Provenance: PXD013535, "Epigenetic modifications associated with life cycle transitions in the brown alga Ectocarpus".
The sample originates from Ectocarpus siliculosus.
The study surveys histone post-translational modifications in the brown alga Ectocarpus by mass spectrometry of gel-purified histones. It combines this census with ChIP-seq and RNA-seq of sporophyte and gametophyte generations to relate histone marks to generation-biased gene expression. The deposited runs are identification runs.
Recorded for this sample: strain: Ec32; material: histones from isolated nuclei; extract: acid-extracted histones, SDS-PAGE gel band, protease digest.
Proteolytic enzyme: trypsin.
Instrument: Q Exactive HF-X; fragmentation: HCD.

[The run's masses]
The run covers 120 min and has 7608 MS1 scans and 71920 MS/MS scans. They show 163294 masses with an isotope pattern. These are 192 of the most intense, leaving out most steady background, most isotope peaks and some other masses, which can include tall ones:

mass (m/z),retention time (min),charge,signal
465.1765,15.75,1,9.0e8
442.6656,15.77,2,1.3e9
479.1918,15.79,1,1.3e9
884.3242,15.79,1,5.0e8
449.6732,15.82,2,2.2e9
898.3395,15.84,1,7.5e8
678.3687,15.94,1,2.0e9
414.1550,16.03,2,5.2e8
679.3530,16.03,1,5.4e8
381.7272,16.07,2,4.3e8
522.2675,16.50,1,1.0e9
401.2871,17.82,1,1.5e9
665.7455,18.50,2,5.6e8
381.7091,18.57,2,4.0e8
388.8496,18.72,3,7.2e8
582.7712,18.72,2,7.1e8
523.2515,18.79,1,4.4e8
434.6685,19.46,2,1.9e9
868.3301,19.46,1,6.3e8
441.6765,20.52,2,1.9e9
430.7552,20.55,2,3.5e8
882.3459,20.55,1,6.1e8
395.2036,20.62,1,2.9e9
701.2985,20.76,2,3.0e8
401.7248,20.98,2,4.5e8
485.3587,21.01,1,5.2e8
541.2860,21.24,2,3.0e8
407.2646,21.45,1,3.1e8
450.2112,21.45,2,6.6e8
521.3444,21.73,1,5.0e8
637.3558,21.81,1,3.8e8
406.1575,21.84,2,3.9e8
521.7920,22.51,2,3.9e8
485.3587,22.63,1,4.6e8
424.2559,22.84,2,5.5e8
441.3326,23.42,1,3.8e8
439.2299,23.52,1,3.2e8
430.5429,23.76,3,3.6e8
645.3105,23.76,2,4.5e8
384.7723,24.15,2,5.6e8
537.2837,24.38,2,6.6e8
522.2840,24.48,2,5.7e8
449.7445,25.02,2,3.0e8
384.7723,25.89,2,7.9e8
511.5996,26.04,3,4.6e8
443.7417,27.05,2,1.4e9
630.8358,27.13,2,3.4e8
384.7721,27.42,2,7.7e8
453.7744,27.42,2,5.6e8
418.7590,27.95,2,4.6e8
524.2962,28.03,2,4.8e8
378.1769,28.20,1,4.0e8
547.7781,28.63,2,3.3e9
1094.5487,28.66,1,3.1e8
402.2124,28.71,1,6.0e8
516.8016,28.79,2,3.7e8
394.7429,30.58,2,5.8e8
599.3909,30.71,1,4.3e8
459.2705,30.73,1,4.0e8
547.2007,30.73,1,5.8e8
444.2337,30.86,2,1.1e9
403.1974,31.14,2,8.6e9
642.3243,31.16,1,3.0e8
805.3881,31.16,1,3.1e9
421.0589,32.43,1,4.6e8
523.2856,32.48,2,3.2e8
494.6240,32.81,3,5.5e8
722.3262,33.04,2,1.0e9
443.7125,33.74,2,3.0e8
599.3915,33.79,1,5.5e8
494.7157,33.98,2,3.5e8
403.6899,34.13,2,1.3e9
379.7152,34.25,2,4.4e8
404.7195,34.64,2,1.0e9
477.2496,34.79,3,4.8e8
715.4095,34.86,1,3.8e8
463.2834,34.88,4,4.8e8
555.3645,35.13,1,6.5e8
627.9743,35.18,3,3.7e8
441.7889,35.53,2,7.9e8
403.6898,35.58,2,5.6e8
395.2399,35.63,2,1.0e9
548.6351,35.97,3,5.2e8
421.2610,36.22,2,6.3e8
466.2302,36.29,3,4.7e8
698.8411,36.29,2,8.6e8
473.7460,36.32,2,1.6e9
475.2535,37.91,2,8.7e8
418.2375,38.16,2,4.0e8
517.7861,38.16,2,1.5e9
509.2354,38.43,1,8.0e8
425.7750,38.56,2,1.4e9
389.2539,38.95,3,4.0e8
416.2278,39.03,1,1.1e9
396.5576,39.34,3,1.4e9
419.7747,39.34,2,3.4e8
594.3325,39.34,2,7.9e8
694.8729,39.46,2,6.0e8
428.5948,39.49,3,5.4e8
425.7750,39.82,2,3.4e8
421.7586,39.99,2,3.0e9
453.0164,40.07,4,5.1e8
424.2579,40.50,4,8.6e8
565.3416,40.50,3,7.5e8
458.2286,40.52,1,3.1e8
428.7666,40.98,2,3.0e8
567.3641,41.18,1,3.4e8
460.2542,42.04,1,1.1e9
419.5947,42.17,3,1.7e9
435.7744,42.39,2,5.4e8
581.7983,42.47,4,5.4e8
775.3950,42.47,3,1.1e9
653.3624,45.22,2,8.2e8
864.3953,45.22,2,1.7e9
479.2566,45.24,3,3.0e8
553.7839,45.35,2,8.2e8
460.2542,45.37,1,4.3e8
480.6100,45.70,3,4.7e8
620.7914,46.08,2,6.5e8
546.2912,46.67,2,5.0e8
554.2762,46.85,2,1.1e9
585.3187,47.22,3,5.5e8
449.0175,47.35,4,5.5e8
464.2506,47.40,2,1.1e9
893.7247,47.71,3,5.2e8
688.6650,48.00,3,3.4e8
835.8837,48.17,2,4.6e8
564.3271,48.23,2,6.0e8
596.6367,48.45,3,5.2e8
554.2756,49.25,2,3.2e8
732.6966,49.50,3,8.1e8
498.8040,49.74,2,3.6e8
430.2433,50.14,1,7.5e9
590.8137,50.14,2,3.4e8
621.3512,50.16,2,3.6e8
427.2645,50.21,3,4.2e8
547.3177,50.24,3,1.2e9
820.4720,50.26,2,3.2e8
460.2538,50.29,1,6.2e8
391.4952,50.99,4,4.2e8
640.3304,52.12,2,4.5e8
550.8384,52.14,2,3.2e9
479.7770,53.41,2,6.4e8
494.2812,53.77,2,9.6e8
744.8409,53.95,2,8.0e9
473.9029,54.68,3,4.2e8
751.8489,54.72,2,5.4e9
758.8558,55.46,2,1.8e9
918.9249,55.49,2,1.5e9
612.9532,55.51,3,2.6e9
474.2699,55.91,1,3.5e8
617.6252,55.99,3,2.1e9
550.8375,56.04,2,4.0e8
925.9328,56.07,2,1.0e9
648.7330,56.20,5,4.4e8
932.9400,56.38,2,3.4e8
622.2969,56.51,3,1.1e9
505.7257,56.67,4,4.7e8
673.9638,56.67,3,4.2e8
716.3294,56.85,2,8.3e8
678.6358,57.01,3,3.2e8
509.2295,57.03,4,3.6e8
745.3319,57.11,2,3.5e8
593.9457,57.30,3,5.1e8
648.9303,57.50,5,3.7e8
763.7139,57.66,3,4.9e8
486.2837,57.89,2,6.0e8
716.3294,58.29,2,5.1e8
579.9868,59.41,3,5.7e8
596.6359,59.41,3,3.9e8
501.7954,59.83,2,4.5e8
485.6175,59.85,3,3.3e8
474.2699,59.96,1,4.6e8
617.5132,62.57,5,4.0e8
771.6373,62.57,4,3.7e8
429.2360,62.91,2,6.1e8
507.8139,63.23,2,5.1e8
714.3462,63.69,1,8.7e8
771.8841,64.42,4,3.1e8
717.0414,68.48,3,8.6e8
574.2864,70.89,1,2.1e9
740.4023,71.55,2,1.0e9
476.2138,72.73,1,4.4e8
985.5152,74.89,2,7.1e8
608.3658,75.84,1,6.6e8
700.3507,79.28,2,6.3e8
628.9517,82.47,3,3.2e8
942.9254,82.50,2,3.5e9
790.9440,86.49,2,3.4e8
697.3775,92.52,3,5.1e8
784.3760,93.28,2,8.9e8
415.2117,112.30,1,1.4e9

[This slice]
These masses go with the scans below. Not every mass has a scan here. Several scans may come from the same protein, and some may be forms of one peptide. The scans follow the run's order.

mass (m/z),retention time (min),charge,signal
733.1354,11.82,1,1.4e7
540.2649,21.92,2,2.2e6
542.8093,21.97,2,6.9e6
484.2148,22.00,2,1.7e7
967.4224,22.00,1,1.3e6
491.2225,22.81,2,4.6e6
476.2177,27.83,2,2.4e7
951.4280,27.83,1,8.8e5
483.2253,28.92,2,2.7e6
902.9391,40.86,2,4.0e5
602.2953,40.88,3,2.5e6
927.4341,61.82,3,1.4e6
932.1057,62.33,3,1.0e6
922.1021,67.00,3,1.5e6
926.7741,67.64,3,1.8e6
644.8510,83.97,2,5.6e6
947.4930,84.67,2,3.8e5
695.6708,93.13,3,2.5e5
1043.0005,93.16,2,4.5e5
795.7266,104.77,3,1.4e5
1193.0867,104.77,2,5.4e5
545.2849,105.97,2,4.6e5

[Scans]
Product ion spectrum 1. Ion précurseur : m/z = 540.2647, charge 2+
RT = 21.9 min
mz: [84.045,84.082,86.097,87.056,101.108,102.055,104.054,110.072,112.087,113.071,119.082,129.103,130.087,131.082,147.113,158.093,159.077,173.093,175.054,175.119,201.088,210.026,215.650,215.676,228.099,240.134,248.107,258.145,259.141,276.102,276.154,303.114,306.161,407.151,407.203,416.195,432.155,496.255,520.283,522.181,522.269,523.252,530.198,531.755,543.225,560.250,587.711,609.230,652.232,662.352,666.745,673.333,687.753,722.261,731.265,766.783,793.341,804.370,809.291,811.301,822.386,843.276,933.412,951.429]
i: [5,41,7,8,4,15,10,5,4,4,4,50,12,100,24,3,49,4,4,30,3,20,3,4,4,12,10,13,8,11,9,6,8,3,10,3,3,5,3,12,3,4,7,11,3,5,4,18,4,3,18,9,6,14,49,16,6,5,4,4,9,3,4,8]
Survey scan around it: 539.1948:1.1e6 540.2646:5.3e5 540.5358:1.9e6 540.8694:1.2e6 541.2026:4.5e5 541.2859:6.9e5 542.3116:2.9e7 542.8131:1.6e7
Peptide candidates:
1. KEC[+57.0215]AAIMEK | 0.99
Peaks accounted for:
| m/z | ion |
|---|---|
| 84.045 | imm E-H2O |
| 84.082 | imm K-NH3 |
| 86.097 | imm L/I |
| 101.108 | a1 |
| 102.055 | imm E |
| 104.054 | imm M |
| 129.103 | y1-H2O |
| 130.087 | y1-NH3 |
| 147.113 | y1 |
| 240.134 | b2-H2O |
| 258.145 | b2 |
| 276.154 | y2 |
| 303.114 | int C[+57.0215]AA |
| 407.203 | y3 |
| 416.195 | int C[+57.0215]AAI |
| 432.155 | int EC[+57.0215]AA |
| 520.283 | y4 |
| 531.755 | precursor-NH3^2 |
| 543.225 | b5-NH3 |
| 560.250 | b5 |
| 662.352 | y6 |
| 673.333 | b6 |
| 804.370 | b7 |
| 822.386 | y7 |
| 933.412 | b8 |
| 951.429 | y8 |

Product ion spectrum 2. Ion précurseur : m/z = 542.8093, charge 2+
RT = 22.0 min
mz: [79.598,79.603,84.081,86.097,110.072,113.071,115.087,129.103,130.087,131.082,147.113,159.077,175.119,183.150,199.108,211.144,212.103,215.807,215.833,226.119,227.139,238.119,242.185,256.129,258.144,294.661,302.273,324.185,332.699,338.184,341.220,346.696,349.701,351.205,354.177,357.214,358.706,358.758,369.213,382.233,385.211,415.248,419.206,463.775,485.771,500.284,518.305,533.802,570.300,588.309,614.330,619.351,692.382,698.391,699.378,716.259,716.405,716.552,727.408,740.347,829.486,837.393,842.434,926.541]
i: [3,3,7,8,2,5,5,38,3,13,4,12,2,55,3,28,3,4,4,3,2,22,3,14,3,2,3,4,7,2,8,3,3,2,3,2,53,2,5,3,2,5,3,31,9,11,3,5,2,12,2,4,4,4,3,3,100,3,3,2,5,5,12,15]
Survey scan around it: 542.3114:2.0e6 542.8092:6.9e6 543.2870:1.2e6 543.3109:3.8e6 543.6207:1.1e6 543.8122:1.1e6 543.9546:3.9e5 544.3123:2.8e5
Peptide candidates:
1. GTPLPTNTRK | 0.99
Peaks accounted for:
| m/z | ion |
|---|---|
| 84.081 | imm K-NH3 |
| 86.097 | imm L/I |
| 129.103 | y1-H2O |
| 130.087 | y1-NH3 |
| 131.082 | a2 |
| 147.113 | y1 |
| 159.077 | b2 |
| 183.150 | int PL-CO |
| 199.108 | int TP |
| 211.144 | int PL |
| 238.119 | b3-H2O |
| 256.129 | b3 |
| 341.220 | a4 |
| 349.701 | y6-H2O^2 |
| 351.205 | b4-H2O |
| 358.706 | y6^2 |
| 369.213 | b4 |
| 415.248 | y7^2 |
| 463.775 | y8^2 |
| 518.305 | y4 |
| 533.802 | precursor-H2O^2 |
| 570.300 | int PTNTR |
| 619.351 | y5 |
| 698.391 | y6-H2O |
| 699.378 | y6-NH3 |
| 716.405 | y6 |
| 829.486 | y7 |
| 926.541 | y8 |

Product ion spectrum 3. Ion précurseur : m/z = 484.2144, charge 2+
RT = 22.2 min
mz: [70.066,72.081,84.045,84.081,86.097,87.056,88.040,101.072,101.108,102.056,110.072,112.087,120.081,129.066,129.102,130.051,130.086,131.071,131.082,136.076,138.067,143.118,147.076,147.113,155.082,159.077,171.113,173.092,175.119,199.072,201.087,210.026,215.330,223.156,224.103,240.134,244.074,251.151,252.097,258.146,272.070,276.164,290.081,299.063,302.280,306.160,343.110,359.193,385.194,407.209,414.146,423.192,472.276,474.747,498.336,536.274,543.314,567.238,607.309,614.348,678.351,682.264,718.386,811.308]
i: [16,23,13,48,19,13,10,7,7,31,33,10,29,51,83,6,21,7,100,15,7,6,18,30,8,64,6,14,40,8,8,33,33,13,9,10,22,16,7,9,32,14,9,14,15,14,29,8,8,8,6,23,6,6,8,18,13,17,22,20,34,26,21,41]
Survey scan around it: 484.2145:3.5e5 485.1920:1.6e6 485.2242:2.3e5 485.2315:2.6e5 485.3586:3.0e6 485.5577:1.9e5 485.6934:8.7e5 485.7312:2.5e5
Peptide candidates:
1. EC[+57.0215]AAIM[+15.9949]EK | 0.99
Peaks accounted for:
| m/z | ion |
|---|---|
| 84.045 | imm E-H2O |
| 84.081 | imm K-NH3 |
| 86.097 | imm L/I |
| 101.108 | imm K |
| 102.056 | a1 |
| 129.102 | y1-H2O |
| 130.086 | y1-NH3 |
| 147.113 | y1 |
| 258.146 | y2-H2O |
| 272.070 | b2-H2O |
| 290.081 | b2 |
| 343.110 | b3-H2O |
| 359.193 | y3-CH4SO |
| 414.146 | b4-H2O |
| 423.192 | y3 |
| 472.276 | y4-CH4SO |
| 536.274 | y4 |
| 543.314 | y5-CH4SO |
| 607.309 | y5 |
| 614.348 | y6-CH4SO |
| 678.351 | y6 |

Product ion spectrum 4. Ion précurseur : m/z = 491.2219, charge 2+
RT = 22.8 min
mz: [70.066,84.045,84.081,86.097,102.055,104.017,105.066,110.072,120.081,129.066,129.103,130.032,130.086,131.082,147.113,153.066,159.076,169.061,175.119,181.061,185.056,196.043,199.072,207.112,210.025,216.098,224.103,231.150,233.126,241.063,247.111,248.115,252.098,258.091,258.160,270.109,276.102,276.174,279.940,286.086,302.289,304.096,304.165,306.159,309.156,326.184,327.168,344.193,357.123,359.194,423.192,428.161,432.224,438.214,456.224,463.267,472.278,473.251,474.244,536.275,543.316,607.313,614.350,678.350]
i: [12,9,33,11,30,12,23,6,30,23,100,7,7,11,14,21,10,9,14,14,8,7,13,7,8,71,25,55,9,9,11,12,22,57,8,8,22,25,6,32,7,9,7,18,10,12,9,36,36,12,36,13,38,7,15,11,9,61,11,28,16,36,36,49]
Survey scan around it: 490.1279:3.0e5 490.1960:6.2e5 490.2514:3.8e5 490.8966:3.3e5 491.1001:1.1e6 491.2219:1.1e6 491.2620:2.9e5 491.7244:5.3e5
Against scan 3, the neutral mass is about 14.01 Da heavier. The peaks in common include that scan's y1, y3, y4, y5 and y6. Shifted by that mass: scan 3's b2 to 304.096.
Peptide candidates:
1. EC[+71.0371]AAIM[+15.9949]EK | 0.75
Peaks accounted for:
| m/z | ion |
|---|---|
| 84.045 | imm E-H2O |
| 84.081 | imm K-NH3 |
| 86.097 | imm L/I |
| 102.055 | a1 |
| 129.103 | y1-H2O |
| 130.086 | y1-NH3 |
| 147.113 | y1 |
| 276.102 | a2 |
| 286.086 | b2-H2O |
| 304.096 | b2 |
| 357.123 | b3-H2O |
| 359.194 | y3-CH4SO |
| 423.192 | y3 |
| 428.161 | b4-H2O |
| 472.278 | y4-CH4SO |
| 536.275 | y4 |
| 543.316 | y5-CH4SO |
| 607.313 | y5 |
| 614.350 | y6-CH4SO |
| 678.350 | y6 |

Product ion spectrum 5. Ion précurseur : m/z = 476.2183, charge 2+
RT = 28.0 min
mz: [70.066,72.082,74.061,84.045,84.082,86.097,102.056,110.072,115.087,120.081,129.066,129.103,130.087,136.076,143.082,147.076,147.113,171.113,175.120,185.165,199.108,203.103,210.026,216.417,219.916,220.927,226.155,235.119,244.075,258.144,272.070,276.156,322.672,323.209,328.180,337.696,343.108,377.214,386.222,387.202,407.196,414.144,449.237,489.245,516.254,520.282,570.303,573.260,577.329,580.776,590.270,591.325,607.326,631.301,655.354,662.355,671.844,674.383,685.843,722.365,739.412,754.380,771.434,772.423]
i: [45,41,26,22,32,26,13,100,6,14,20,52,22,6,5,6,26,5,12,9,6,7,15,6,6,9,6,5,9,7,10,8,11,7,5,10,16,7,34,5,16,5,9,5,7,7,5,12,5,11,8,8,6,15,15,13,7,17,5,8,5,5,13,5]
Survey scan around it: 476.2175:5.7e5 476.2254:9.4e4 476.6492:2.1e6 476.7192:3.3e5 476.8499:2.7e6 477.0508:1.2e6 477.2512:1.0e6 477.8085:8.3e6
Compared with scan 3, this peptide measures about 15.99 Da lighter. The peaks in common include scan 3's y1. Shifted by that mass: scan 3's y3 to 407.196, y4 to 520.282, y6 to 662.355.
Peptide candidates:
1. EC[+57.0215]AAIMEK | 0.99
Peaks accounted for:
| m/z | ion |
|---|---|
| 84.045 | imm E-H2O |
| 84.082 | imm K-NH3 |
| 86.097 | imm L/I |
| 102.056 | a1 |
| 129.103 | y1-H2O |
| 130.087 | y1-NH3 |
| 147.113 | y1 |
| 258.144 | y2-H2O |
| 272.070 | b2-H2O |
| 276.156 | y2 |
| 343.108 | b3-H2O |
| 407.196 | y3 |
| 414.144 | b4-H2O |
| 520.282 | y4 |
| 662.355 | y6 |
Probable co-eluting peptide: TEREGVGFNRDPIHPPKGSGTK/5 at m/z 476.65, with b3 387.202, y5 449.237, b5 573.260, y6 577.329, y7 674.383, y8 771.434

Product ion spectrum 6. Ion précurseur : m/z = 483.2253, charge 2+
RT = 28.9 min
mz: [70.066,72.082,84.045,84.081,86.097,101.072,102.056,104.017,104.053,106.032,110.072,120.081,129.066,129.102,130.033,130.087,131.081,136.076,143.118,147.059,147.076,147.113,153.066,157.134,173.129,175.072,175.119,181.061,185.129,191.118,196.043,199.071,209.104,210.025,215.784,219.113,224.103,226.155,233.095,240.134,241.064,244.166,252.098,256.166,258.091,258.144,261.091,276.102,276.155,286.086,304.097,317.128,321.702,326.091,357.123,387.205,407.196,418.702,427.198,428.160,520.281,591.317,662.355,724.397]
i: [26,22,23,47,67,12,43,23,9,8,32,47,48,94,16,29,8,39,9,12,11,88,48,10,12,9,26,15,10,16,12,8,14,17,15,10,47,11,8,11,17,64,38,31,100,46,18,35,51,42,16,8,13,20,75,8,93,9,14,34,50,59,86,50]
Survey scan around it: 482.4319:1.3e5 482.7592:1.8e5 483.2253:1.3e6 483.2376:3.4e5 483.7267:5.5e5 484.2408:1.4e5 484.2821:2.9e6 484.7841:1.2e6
Compared with scan 5, the neutral mass is about 14.01 Da heavier. The peaks in common include that scan's y1, y2, y3, y4 and y6.
Peptide candidates:
1. EC[+71.0371]AAIMEK | 0.90
Peaks accounted for:
| m/z | ion |
|---|---|
| 84.045 | imm E-H2O |
| 84.081 | imm K-NH3 |
| 86.097 | imm L/I |
| 102.056 | a1 |
| 104.053 | imm M |
| 129.102 | y1-H2O |
| 130.087 | y1-NH3 |
| 147.113 | y1 |
| 157.134 | int AI-CO |
| 185.129 | int AI |
| 233.095 | int ME-CO |
| 256.166 | int AAI |
| 258.144 | y2-H2O |
| 261.091 | int ME |
| 276.102 | a2 |
| 276.155 | y2 |
| 286.086 | b2-H2O |
| 304.097 | b2 |
| 317.128 | int C[+71.0371]AA |
| 357.123 | b3-H2O |
| 387.205 | int AAIM |
| 407.196 | y3 |
| 418.702 | y7^2 |
| 428.160 | b4-H2O |
| 520.281 | y4 |
| 591.317 | y5 |
| 662.355 | y6 |

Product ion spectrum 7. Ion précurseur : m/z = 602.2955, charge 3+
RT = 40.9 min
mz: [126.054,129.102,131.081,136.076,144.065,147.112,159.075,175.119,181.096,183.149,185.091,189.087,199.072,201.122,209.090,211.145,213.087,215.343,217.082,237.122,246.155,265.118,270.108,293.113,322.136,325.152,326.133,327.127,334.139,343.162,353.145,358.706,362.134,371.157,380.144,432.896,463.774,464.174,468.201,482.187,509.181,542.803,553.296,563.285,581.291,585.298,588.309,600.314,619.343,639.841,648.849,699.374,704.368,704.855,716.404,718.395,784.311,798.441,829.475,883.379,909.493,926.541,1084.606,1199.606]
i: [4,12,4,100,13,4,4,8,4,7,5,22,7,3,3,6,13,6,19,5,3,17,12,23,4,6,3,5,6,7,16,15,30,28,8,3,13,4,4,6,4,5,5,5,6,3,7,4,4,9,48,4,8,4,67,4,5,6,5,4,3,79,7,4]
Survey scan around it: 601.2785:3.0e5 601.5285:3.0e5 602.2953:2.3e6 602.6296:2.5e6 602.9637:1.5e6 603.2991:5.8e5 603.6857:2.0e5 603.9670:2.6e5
Compared with scan 2, the neutral mass is about 720.26 Da heavier. Shared peaks include scan 2's y1, y5, y6, y6^2, y7, y8 and y8^2.
Peptide candidates:
1. DTYEPDGTPLPTNTRK | 0.99
Peaks accounted for:
| m/z | ion |
|---|---|
| 129.102 | y1-H2O |
| 131.081 | int GT-CO |
| 136.076 | imm Y |
| 147.112 | y1 |
| 159.075 | int GT |
| 183.149 | int PL-CO |
| 185.091 | int PD-CO |
| 189.087 | a2 |
| 199.072 | b2-H2O |
| 211.145 | int PL |
| 213.087 | int PD |
| 217.082 | b2 |
| 237.122 | int TY-CO |
| 265.118 | int TY |
| 270.108 | int PDG |
| 293.113 | int YE |
| 358.706 | y6^2 |
| 362.134 | b3-H2O |
| 371.157 | int PDGT |
| 380.144 | b3 |
| 463.774 | y8^2 |
| 509.181 | b4 |
| 542.803 | y10^2 |
| 581.291 | int PDGTPL |
| 600.314 | y11^2 |
| 619.343 | y5 |
| 639.841 | y12-H2O^2 |
| 648.849 | y12^2 |
| 699.374 | y6-NH3 |
| 704.368 | y13-H2O^2 |
| 704.855 | y13-NH3^2 |
| 716.404 | y6 |
| 829.475 | y7 |
| 926.541 | y8 |
| 1084.606 | y10 |

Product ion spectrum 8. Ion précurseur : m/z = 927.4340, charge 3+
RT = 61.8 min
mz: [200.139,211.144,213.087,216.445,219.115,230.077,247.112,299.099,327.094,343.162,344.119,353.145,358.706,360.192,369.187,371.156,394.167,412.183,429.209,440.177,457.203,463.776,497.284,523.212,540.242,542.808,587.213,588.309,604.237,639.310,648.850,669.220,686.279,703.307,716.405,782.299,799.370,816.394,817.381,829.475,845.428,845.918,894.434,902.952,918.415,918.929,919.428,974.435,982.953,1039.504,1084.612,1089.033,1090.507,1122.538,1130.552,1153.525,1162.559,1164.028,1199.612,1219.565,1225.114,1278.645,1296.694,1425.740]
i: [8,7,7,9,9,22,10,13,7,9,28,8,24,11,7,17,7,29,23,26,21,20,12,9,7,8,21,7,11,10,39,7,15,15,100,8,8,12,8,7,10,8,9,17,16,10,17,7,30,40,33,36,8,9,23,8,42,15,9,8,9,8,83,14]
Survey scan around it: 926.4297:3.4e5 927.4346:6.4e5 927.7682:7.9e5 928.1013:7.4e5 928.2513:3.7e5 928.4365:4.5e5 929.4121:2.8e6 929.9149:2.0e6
Against scan 7, this peptide measures about 975.42 Da heavier. Recurring here: that scan's y6, y6^2, y8^2, y10, y10^2 and y12^2.
Peptide candidates:
1. GGDNIM[+15.9949]VLC[+57.0215]DTYEPDGTPLPTNTRK | 0.99
Peaks accounted for:
| m/z | ion |
|---|---|
| 211.144 | int PL |
| 213.087 | int PD |
| 219.115 | int M[+15.9949]V-CO |
| 230.077 | b3 |
| 247.112 | int M[+15.9949]V |
| 327.094 | b4-NH3 |
| 343.162 | int DNI |
| 344.119 | b4 |
| 358.706 | y6^2 |
| 371.156 | int PDGT |
| 429.209 | a5 |
| 440.177 | b5-NH3 |
| 457.203 | b5 |
| 463.776 | y8^2 |
| 540.242 | b6-CH4SO |
| 542.808 | y10^2 |
| 587.213 | b6-NH3 |
| 604.237 | b6 |
| 639.310 | b7-CH4SO |
| 648.850 | y12^2 |
| 686.279 | b7-NH3 |
| 703.307 | b7 |
| 716.405 | y6 |
| 799.370 | b8-NH3 |
| 816.394 | b8 |
| 845.428 | y15^2 |
| 894.434 | y16-NH3^2 |
| 902.952 | y16^2 |
| 974.435 | y17-NH3^2 |
| 982.953 | y17^2 |
| 1039.504 | y18^2 |
| 1084.612 | y10 |
| 1089.033 | y19^2 |
| 1130.552 | y20-CH4SO^2 |
| 1162.559 | y20^2 |
| 1296.694 | y12 |
| 1425.740 | y13 |

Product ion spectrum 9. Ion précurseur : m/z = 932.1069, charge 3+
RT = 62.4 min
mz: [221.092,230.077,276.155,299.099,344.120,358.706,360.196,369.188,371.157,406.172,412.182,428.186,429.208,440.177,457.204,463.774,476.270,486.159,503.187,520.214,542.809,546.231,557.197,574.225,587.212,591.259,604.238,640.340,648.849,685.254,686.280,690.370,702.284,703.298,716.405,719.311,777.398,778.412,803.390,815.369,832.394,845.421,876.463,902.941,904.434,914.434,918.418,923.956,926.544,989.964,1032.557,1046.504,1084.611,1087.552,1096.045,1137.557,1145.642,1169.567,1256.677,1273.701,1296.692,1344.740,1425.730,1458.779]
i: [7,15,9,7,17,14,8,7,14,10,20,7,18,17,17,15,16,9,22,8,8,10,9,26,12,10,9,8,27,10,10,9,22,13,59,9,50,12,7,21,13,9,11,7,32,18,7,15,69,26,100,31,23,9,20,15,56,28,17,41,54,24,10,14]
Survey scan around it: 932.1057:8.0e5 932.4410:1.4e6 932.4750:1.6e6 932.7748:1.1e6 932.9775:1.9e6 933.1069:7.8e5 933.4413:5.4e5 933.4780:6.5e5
Against scan 8, the neutral mass is about 14.02 Da heavier. Shared peaks include scan 8's y6^2, y8^2, y10, y10^2, y12, y12^2, y13 and y15^2. Shifted by that mass, divided by the ion's charge: that scan's y17^2 to 989.964, y18^2 to 1046.504, y19^2 to 1096.045, y20^2 to 1169.567.
Peptide candidates:
1. GGDNIM[+15.9949]VLC[+57.0215]D[+14.0157]TYEPDGTPLPTNTRK | 0.95
Peaks accounted for:
| m/z | ion |
|---|---|
| 230.077 | b3 |
| 344.120 | b4 |
| 358.706 | y6^2 |
| 360.196 | int IM[+15.9949]V |
| 371.157 | int PDGT |
| 429.208 | a5 |
| 440.177 | b5-NH3 |
| 457.204 | b5 |
| 463.774 | y8^2 |
| 542.809 | y10^2 |
| 587.212 | b6-NH3 |
| 604.238 | b6 |
| 640.340 | y12-NH3^2 |
| 648.849 | y12^2 |
| 686.280 | b7-NH3 |
| 716.405 | y6 |
| 845.421 | y15^2 |
| 926.544 | y8 |
| 989.964 | y17^2 |
| 1046.504 | y18^2 |
| 1084.611 | y10 |
| 1096.045 | y19^2 |
| 1137.557 | y20-CH4SO^2 |
| 1169.567 | y20^2 |
| 1296.692 | y12 |
| 1425.730 | y13 |
Probable co-eluting peptide: YGANNAQIVGVSVDSIEK/2 at m/z 932.48, with b2 221.092, y2 276.155, b4 406.172, y4 476.270, b5 520.214, y6 690.370, b7 719.311, y7 777.398, b8 832.394, y8 876.463, y10 1032.557, b11 1087.552, y11 1145.642, y12 1273.701, y13 1344.740, y14 1458.779

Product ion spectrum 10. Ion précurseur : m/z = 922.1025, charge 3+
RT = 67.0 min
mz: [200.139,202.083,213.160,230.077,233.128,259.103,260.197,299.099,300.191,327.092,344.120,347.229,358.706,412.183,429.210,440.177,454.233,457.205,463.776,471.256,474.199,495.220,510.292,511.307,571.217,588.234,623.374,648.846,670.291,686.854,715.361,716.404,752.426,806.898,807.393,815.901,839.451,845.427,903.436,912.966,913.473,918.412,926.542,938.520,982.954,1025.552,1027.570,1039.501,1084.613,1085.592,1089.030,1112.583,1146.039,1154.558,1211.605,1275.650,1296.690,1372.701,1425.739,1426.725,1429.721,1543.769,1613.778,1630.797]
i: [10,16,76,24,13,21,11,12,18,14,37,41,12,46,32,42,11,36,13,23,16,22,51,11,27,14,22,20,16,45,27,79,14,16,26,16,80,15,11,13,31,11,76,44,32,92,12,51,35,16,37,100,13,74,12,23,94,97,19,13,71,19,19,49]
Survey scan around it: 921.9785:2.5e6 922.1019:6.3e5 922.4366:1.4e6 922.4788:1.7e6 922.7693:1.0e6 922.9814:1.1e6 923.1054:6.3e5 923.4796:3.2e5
Compared with scan 8, the neutral mass is about 15.99 Da lighter. The peaks in common include that scan's y10, y12, y12^2, y13, y15^2, y17^2, y18^2 and y19^2. Moved by the same mass, divided by the ion's charge: that scan's y20^2 to 1154.558.
Peptide candidates:
1. GGDNIMVLC[+57.0215]DTYEPDGTPLPTNTRK | 0.99
Peaks accounted for:
| m/z | ion |
|---|---|
| 202.083 | a3 |
| 230.077 | b3 |
| 327.092 | b4-NH3 |
| 344.120 | b4 |
| 358.706 | y6^2 |
| 429.210 | a5 |
| 440.177 | b5-NH3 |
| 457.205 | b5 |
| 463.776 | y8^2 |
| 474.199 | int DNIM |
| 571.217 | b6-NH3 |
| 648.846 | y12^2 |
| 670.291 | b7-NH3 |
| 716.404 | y6 |
| 845.427 | y15^2 |
| 926.542 | y8 |
| 982.954 | y17^2 |
| 1039.501 | y18^2 |
| 1084.613 | y10 |
| 1089.030 | y19^2 |
| 1146.039 | y20-NH3^2 |
| 1154.558 | y20^2 |
| 1296.690 | y12 |
| 1425.739 | y13 |
Probable co-eluting peptide: IVSNGPYSSVSEIYSIK/2 at m/z 921.98, with b2 213.160, y2 260.197, b3 300.191, y3 347.229, b5 471.256, y4 510.292, y5 623.374, y7 839.451, y8 938.520, y9 1025.552, y10 1112.583, y11 1275.650, y12 1372.701, y13 1429.721, y14 1543.769, y15 1630.797

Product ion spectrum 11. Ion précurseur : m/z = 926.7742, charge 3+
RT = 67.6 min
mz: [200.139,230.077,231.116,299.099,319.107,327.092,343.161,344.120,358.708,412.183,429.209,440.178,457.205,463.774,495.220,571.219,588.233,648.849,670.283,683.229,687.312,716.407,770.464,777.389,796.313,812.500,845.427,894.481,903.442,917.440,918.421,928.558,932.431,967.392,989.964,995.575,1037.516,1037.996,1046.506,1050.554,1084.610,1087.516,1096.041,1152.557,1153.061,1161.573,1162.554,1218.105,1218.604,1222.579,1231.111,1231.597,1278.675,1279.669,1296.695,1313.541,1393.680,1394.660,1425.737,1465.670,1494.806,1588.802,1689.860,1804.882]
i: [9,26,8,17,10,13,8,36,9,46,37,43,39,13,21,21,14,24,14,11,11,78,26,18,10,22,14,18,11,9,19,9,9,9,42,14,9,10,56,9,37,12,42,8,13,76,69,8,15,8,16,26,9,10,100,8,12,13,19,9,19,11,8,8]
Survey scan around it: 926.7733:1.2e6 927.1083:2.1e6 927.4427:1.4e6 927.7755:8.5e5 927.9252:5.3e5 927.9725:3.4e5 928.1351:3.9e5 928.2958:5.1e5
Compared with scan 10, the neutral mass is about 14.02 Da heavier. Shared peaks include that scan's y6, y6^2, y8^2, y10, y12, y12^2, y13 and y15^2. Moved by the same mass, divided by the ion's charge: that scan's y17^2 to 989.964, y18^2 to 1046.506, y19^2 to 1096.041, y20^2 to 1161.573.
Peptide candidates:
1. GGDNIMVLC[+57.0215]D[+14.0157]TYEPDGTPLPTNTRK | 0.99
Peaks accounted for:
| m/z | ion |
|---|---|
| 230.077 | b3 |
| 231.116 | int MV |
| 327.092 | b4-NH3 |
| 343.161 | int DNI |
| 344.120 | b4 |
| 358.708 | y6^2 |
| 429.209 | a5 |
| 440.178 | b5-NH3 |
| 457.205 | b5 |
| 463.774 | y8^2 |
| 571.219 | b6-NH3 |
| 648.849 | y12^2 |
| 670.283 | b7-NH3 |
| 687.312 | b7 |
| 716.407 | y6 |
| 845.427 | y15^2 |
| 989.964 | y17^2 |
| 1037.996 | y18-NH3^2 |
| 1046.506 | y18^2 |
| 1084.610 | y10 |
| 1087.516 | y19-NH3^2 |
| 1096.041 | y19^2 |
| 1152.557 | y20-H2O^2 |
| 1153.061 | y20-H2O^2 M+1 |
| 1161.573 | y20^2 |
| 1218.105 | y21^2 |
| 1218.604 | y21^2 M+1 |
| 1278.675 | y12-H2O |
| 1279.669 | y12-NH3 |
| 1296.695 | y12 |
| 1425.737 | y13 |
| 1588.802 | y14 |
| 1689.860 | y15 |

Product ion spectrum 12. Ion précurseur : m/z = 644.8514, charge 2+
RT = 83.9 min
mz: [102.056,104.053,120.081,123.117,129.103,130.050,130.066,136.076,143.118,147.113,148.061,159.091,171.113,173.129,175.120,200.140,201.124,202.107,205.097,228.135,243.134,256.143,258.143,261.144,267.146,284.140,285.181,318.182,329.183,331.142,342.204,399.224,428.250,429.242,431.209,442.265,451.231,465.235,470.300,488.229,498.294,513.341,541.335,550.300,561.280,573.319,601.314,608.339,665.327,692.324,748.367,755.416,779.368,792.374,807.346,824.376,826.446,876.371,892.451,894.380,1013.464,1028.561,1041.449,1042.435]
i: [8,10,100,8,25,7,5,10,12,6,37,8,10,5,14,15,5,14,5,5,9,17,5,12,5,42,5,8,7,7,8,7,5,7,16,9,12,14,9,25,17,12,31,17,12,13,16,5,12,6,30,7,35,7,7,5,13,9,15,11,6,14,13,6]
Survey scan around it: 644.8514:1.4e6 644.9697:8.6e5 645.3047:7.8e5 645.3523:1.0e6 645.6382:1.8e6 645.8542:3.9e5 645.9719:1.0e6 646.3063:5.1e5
Peptide candidates:
1. AKELVPWFGIE | 0.99
Peaks accounted for:
| m/z | ion |
|---|---|
| 102.056 | imm E |
| 120.081 | imm F |
| 130.050 | y1-H2O |
| 148.061 | y1 |
| 159.091 | imm W |
| 200.140 | b2 |
| 243.134 | y2-H2O |
| 261.144 | y2 |
| 318.182 | int FGI |
| 329.183 | b3 |
| 342.204 | int ELV |
| 431.209 | int PWF |
| 442.265 | b4 |
| 465.235 | y4 |
| 470.300 | int KELV |
| 488.229 | int PWFG |
| 513.341 | a5 |
| 541.335 | b5 |
| 601.314 | int PWFGI |
| 748.367 | y6 |
| 1028.561 | b9 |

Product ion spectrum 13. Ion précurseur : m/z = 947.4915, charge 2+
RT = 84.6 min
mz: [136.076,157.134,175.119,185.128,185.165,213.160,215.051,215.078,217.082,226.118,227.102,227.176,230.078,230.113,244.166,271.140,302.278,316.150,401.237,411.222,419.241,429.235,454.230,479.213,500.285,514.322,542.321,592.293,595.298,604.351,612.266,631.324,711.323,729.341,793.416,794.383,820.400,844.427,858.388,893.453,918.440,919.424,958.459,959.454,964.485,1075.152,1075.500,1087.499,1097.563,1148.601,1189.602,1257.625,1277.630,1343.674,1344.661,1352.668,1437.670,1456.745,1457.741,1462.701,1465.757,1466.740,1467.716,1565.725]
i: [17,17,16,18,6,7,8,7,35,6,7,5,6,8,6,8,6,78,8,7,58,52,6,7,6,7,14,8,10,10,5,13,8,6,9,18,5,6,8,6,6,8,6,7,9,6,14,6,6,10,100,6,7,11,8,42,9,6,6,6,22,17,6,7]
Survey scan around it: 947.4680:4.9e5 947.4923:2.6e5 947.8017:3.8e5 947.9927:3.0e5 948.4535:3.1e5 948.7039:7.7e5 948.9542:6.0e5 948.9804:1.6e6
Peptide candidates:
1. SEVIIYPQAVYPDPFR | 0.99
Peaks accounted for:
| m/z | ion |
|---|---|
| 136.076 | imm Y |
| 175.119 | y1 |
| 185.165 | int VI-CO |
| 213.160 | int VI |
| 217.082 | b2 |
| 226.118 | int PQ |
| 227.176 | int II |
| 316.150 | b3 |
| 401.237 | a4 |
| 411.222 | b4-H2O |
| 419.241 | y3 |
| 429.235 | b4 |
| 514.322 | a5 |
| 542.321 | b5 |
| 595.298 | y10^2 |
| 631.324 | y5 |
| 794.383 | y6 |
| 893.453 | y7 |
| 964.485 | y8 |
| 1189.602 | y10 |
| 1352.668 | y11 |
| 1457.741 | b13-H2O |
| 1465.757 | y12 |

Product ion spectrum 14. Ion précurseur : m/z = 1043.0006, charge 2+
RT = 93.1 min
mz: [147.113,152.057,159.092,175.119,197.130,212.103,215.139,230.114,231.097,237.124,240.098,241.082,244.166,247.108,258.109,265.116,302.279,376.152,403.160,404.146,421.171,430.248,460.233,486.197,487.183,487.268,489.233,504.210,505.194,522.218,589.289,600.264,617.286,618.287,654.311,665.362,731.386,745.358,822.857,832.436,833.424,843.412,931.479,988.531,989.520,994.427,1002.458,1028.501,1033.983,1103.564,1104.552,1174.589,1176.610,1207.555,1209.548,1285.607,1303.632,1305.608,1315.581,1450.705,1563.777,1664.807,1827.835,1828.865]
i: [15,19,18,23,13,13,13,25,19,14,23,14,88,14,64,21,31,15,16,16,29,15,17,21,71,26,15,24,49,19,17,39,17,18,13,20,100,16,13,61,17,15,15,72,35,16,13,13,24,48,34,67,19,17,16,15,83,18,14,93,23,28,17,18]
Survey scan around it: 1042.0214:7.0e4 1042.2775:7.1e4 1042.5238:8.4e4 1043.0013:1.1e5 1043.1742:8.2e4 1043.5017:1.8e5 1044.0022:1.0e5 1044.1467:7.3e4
Peptide candidates:
1. QEYTLFEADGVTPFGWPK | 0.99
Peaks accounted for:
| m/z | ion |
|---|---|
| 147.113 | y1 |
| 159.092 | imm W |
| 197.130 | int TL-H2O |
| 215.139 | int TL |
| 230.114 | a2 |
| 237.124 | int YT-CO |
| 240.098 | b2-H2O |
| 241.082 | b2-NH3 |
| 244.166 | y2 |
| 247.108 | int YT-H2O |
| 258.109 | b2 |
| 265.116 | int YT |
| 403.160 | b3-H2O |
| 404.146 | b3-NH3 |
| 421.171 | b3 |
| 430.248 | y3 |
| 487.268 | y4 |
| 504.210 | b4-H2O |
| 505.194 | b4-NH3 |
| 522.218 | b4 |
| 617.286 | b5-H2O |
| 618.287 | b5-NH3 |
| 731.386 | y6 |
| 832.436 | y7 |
| 988.531 | y9 |
| 1033.983 | precursor-H2O^2 |
| 1103.564 | y10 |
| 1174.589 | y11 |
| 1285.607 | y12-H2O |
| 1303.632 | y12 |
| 1450.705 | y13 |
| 1563.777 | y14 |
| 1664.807 | y15 |

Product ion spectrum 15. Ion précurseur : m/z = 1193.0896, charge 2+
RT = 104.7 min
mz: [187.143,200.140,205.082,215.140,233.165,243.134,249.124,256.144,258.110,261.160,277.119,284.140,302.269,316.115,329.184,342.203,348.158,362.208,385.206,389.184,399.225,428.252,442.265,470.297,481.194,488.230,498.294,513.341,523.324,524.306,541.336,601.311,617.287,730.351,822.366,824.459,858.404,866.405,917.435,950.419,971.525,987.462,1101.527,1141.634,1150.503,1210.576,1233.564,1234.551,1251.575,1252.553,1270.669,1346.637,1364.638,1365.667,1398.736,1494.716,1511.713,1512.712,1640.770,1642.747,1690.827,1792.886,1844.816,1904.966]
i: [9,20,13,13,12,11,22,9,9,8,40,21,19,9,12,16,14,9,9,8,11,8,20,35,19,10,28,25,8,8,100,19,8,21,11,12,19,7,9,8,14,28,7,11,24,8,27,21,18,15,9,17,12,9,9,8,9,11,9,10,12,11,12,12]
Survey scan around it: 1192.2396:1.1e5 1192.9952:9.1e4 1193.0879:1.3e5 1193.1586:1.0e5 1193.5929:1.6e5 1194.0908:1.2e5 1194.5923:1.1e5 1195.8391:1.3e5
Relative to scan 12, the neutral mass is about 1096.48 Da heavier. The peaks in common include that scan's b2, b3, b4 and b5. Moved by the same mass: that scan's y6 to 1844.816 (y15 here).
Peptide candidates:
1. AKELVPWFGIEQEYTLFEAD | 0.99
Peaks accounted for:
| m/z | ion |
|---|---|
| 200.140 | b2 |
| 205.082 | y2 |
| 316.115 | y3-H2O |
| 329.184 | b3 |
| 342.203 | int ELV |
| 362.208 | int TLF |
| 442.265 | b4 |
| 470.297 | int KELV |
| 481.194 | y4 |
| 488.230 | int PWFG |
| 513.341 | a5 |
| 523.324 | b5-H2O |
| 524.306 | b5-NH3 |
| 541.336 | b5 |
| 601.311 | int PWFGI |
| 730.351 | int PWFGIE |
| 824.459 | b7 |
| 858.404 | y7 |
| 971.525 | b8 |
| 1141.634 | b10 |
| 1270.669 | b11 |
| 1398.736 | b12 |
| 1690.827 | b14 |
| 1844.816 | y15 |
| 1904.966 | b16 |

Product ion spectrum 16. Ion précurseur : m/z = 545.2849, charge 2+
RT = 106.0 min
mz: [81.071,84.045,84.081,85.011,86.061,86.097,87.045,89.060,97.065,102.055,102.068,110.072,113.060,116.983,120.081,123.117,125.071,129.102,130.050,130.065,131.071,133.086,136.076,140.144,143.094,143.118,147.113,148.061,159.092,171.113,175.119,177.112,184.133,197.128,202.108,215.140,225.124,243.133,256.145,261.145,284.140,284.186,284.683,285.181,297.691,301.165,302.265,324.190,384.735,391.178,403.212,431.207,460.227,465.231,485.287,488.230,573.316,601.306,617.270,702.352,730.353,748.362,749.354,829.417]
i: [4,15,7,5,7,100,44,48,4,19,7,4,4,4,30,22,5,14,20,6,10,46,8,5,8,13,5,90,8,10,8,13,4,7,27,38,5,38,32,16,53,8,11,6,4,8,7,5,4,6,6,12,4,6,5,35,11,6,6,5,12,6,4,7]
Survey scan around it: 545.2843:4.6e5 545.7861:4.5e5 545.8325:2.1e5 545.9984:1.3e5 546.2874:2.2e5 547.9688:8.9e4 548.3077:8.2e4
Against scan 12, this peptide measures about 199.13 Da lighter. Shared peaks include that scan's y1, y2, y4 and y6. Moved by the same mass: that scan's b4 to 243.133 (b2 here), b9 to 829.417 (b7 here).
Peptide candidates:
1. ELVPWFGIE | 0.95
Peaks accounted for:
| m/z | ion |
|---|---|
| 84.045 | imm E-H2O |
| 86.097 | imm L/I |
| 102.055 | a1 |
| 120.081 | imm F |
| 130.050 | y1-H2O |
| 143.118 | int GI-CO |
| 148.061 | y1 |
| 159.092 | imm W |
| 171.113 | int GI |
| 197.128 | int VP |
| 215.140 | a2 |
| 225.124 | b2-H2O |
| 243.133 | b2 |
| 256.145 | int PW-CO |
| 261.145 | y2 |
| 284.140 | int PW |
| 324.190 | b3-H2O |
| 391.178 | int WFG |
| 431.207 | int PWF |
| 465.231 | y4 |
| 488.230 | int PWFG |
| 730.353 | y6-H2O |
| 748.362 | y6 |
| 829.417 | b7 |

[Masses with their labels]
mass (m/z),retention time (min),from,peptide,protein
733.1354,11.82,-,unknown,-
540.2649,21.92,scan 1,KEC[+57.0215]AAIMEK,Glutamine synthetase (D7FPA6)
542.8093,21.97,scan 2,GTPLPTNTRK,Glutamine synthetase (D7FPA6)
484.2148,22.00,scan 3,EC[+57.0215]AAIM[+15.9949]EK,Glutamine synthetase (D7FPA6)
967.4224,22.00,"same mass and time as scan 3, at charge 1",EC[+57.0215]AAIM[+15.9949]EK,Glutamine synthetase (D7FPA6)
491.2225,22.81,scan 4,EC[+71.0371]AAIM[+15.9949]EK (uncertain),"Glutamine synthetase (D7FPA6), if the peptide is right"
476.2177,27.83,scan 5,EC[+57.0215]AAIMEK,Glutamine synthetase (D7FPA6)
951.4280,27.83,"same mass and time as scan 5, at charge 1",EC[+57.0215]AAIMEK,Glutamine synthetase (D7FPA6)
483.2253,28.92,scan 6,EC[+71.0371]AAIMEK,Glutamine synthetase (D7FPA6)
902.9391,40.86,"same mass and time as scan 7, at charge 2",DTYEPDGTPLPTNTRK,Glutamine synthetase (D7FPA6)
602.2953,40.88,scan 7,DTYEPDGTPLPTNTRK,Glutamine synthetase (D7FPA6)
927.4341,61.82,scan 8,GGDNIM[+15.9949]VLC[+57.0215]DTYEPDGTPLPTNTRK,Glutamine synthetase (D7FPA6)
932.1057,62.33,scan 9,GGDNIM[+15.9949]VLC[+57.0215]D[+14.0157]TYEPDGTPLPTNTRK,Glutamine synthetase (D7FPA6)
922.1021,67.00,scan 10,GGDNIMVLC[+57.0215]DTYEPDGTPLPTNTRK,Glutamine synthetase (D7FPA6)
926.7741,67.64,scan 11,GGDNIMVLC[+57.0215]D[+14.0157]TYEPDGTPLPTNTRK,Glutamine synthetase (D7FPA6)
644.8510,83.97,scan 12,AKELVPWFGIE,Glutamine synthetase (D7FPA6)
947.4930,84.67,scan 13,SEVIIYPQAVYPDPFR,Glutamine synthetase (D7FPA6)
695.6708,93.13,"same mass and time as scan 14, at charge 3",QEYTLFEADGVTPFGWPK,Glutamine synthetase (D7FPA6)
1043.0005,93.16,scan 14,QEYTLFEADGVTPFGWPK,Glutamine synthetase (D7FPA6)
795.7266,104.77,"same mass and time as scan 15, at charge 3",AKELVPWFGIEQEYTLFEAD,Glutamine synthetase (D7FPA6)
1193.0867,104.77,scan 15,AKELVPWFGIEQEYTLFEAD,Glutamine synthetase (D7FPA6)
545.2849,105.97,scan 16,ELVPWFGIE,Glutamine synthetase (D7FPA6)

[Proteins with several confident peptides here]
- Scans 1, 2, 3, 5, 6, 7, 8, 9, 10, 11, 12, 13, 14, 15 and 16: 10 peptides of Glutamine synthetase (Esi_0188_0004, D7FPA6). These scans cover residues 80-157 of its 363 residues. Scan 4 may belong here too.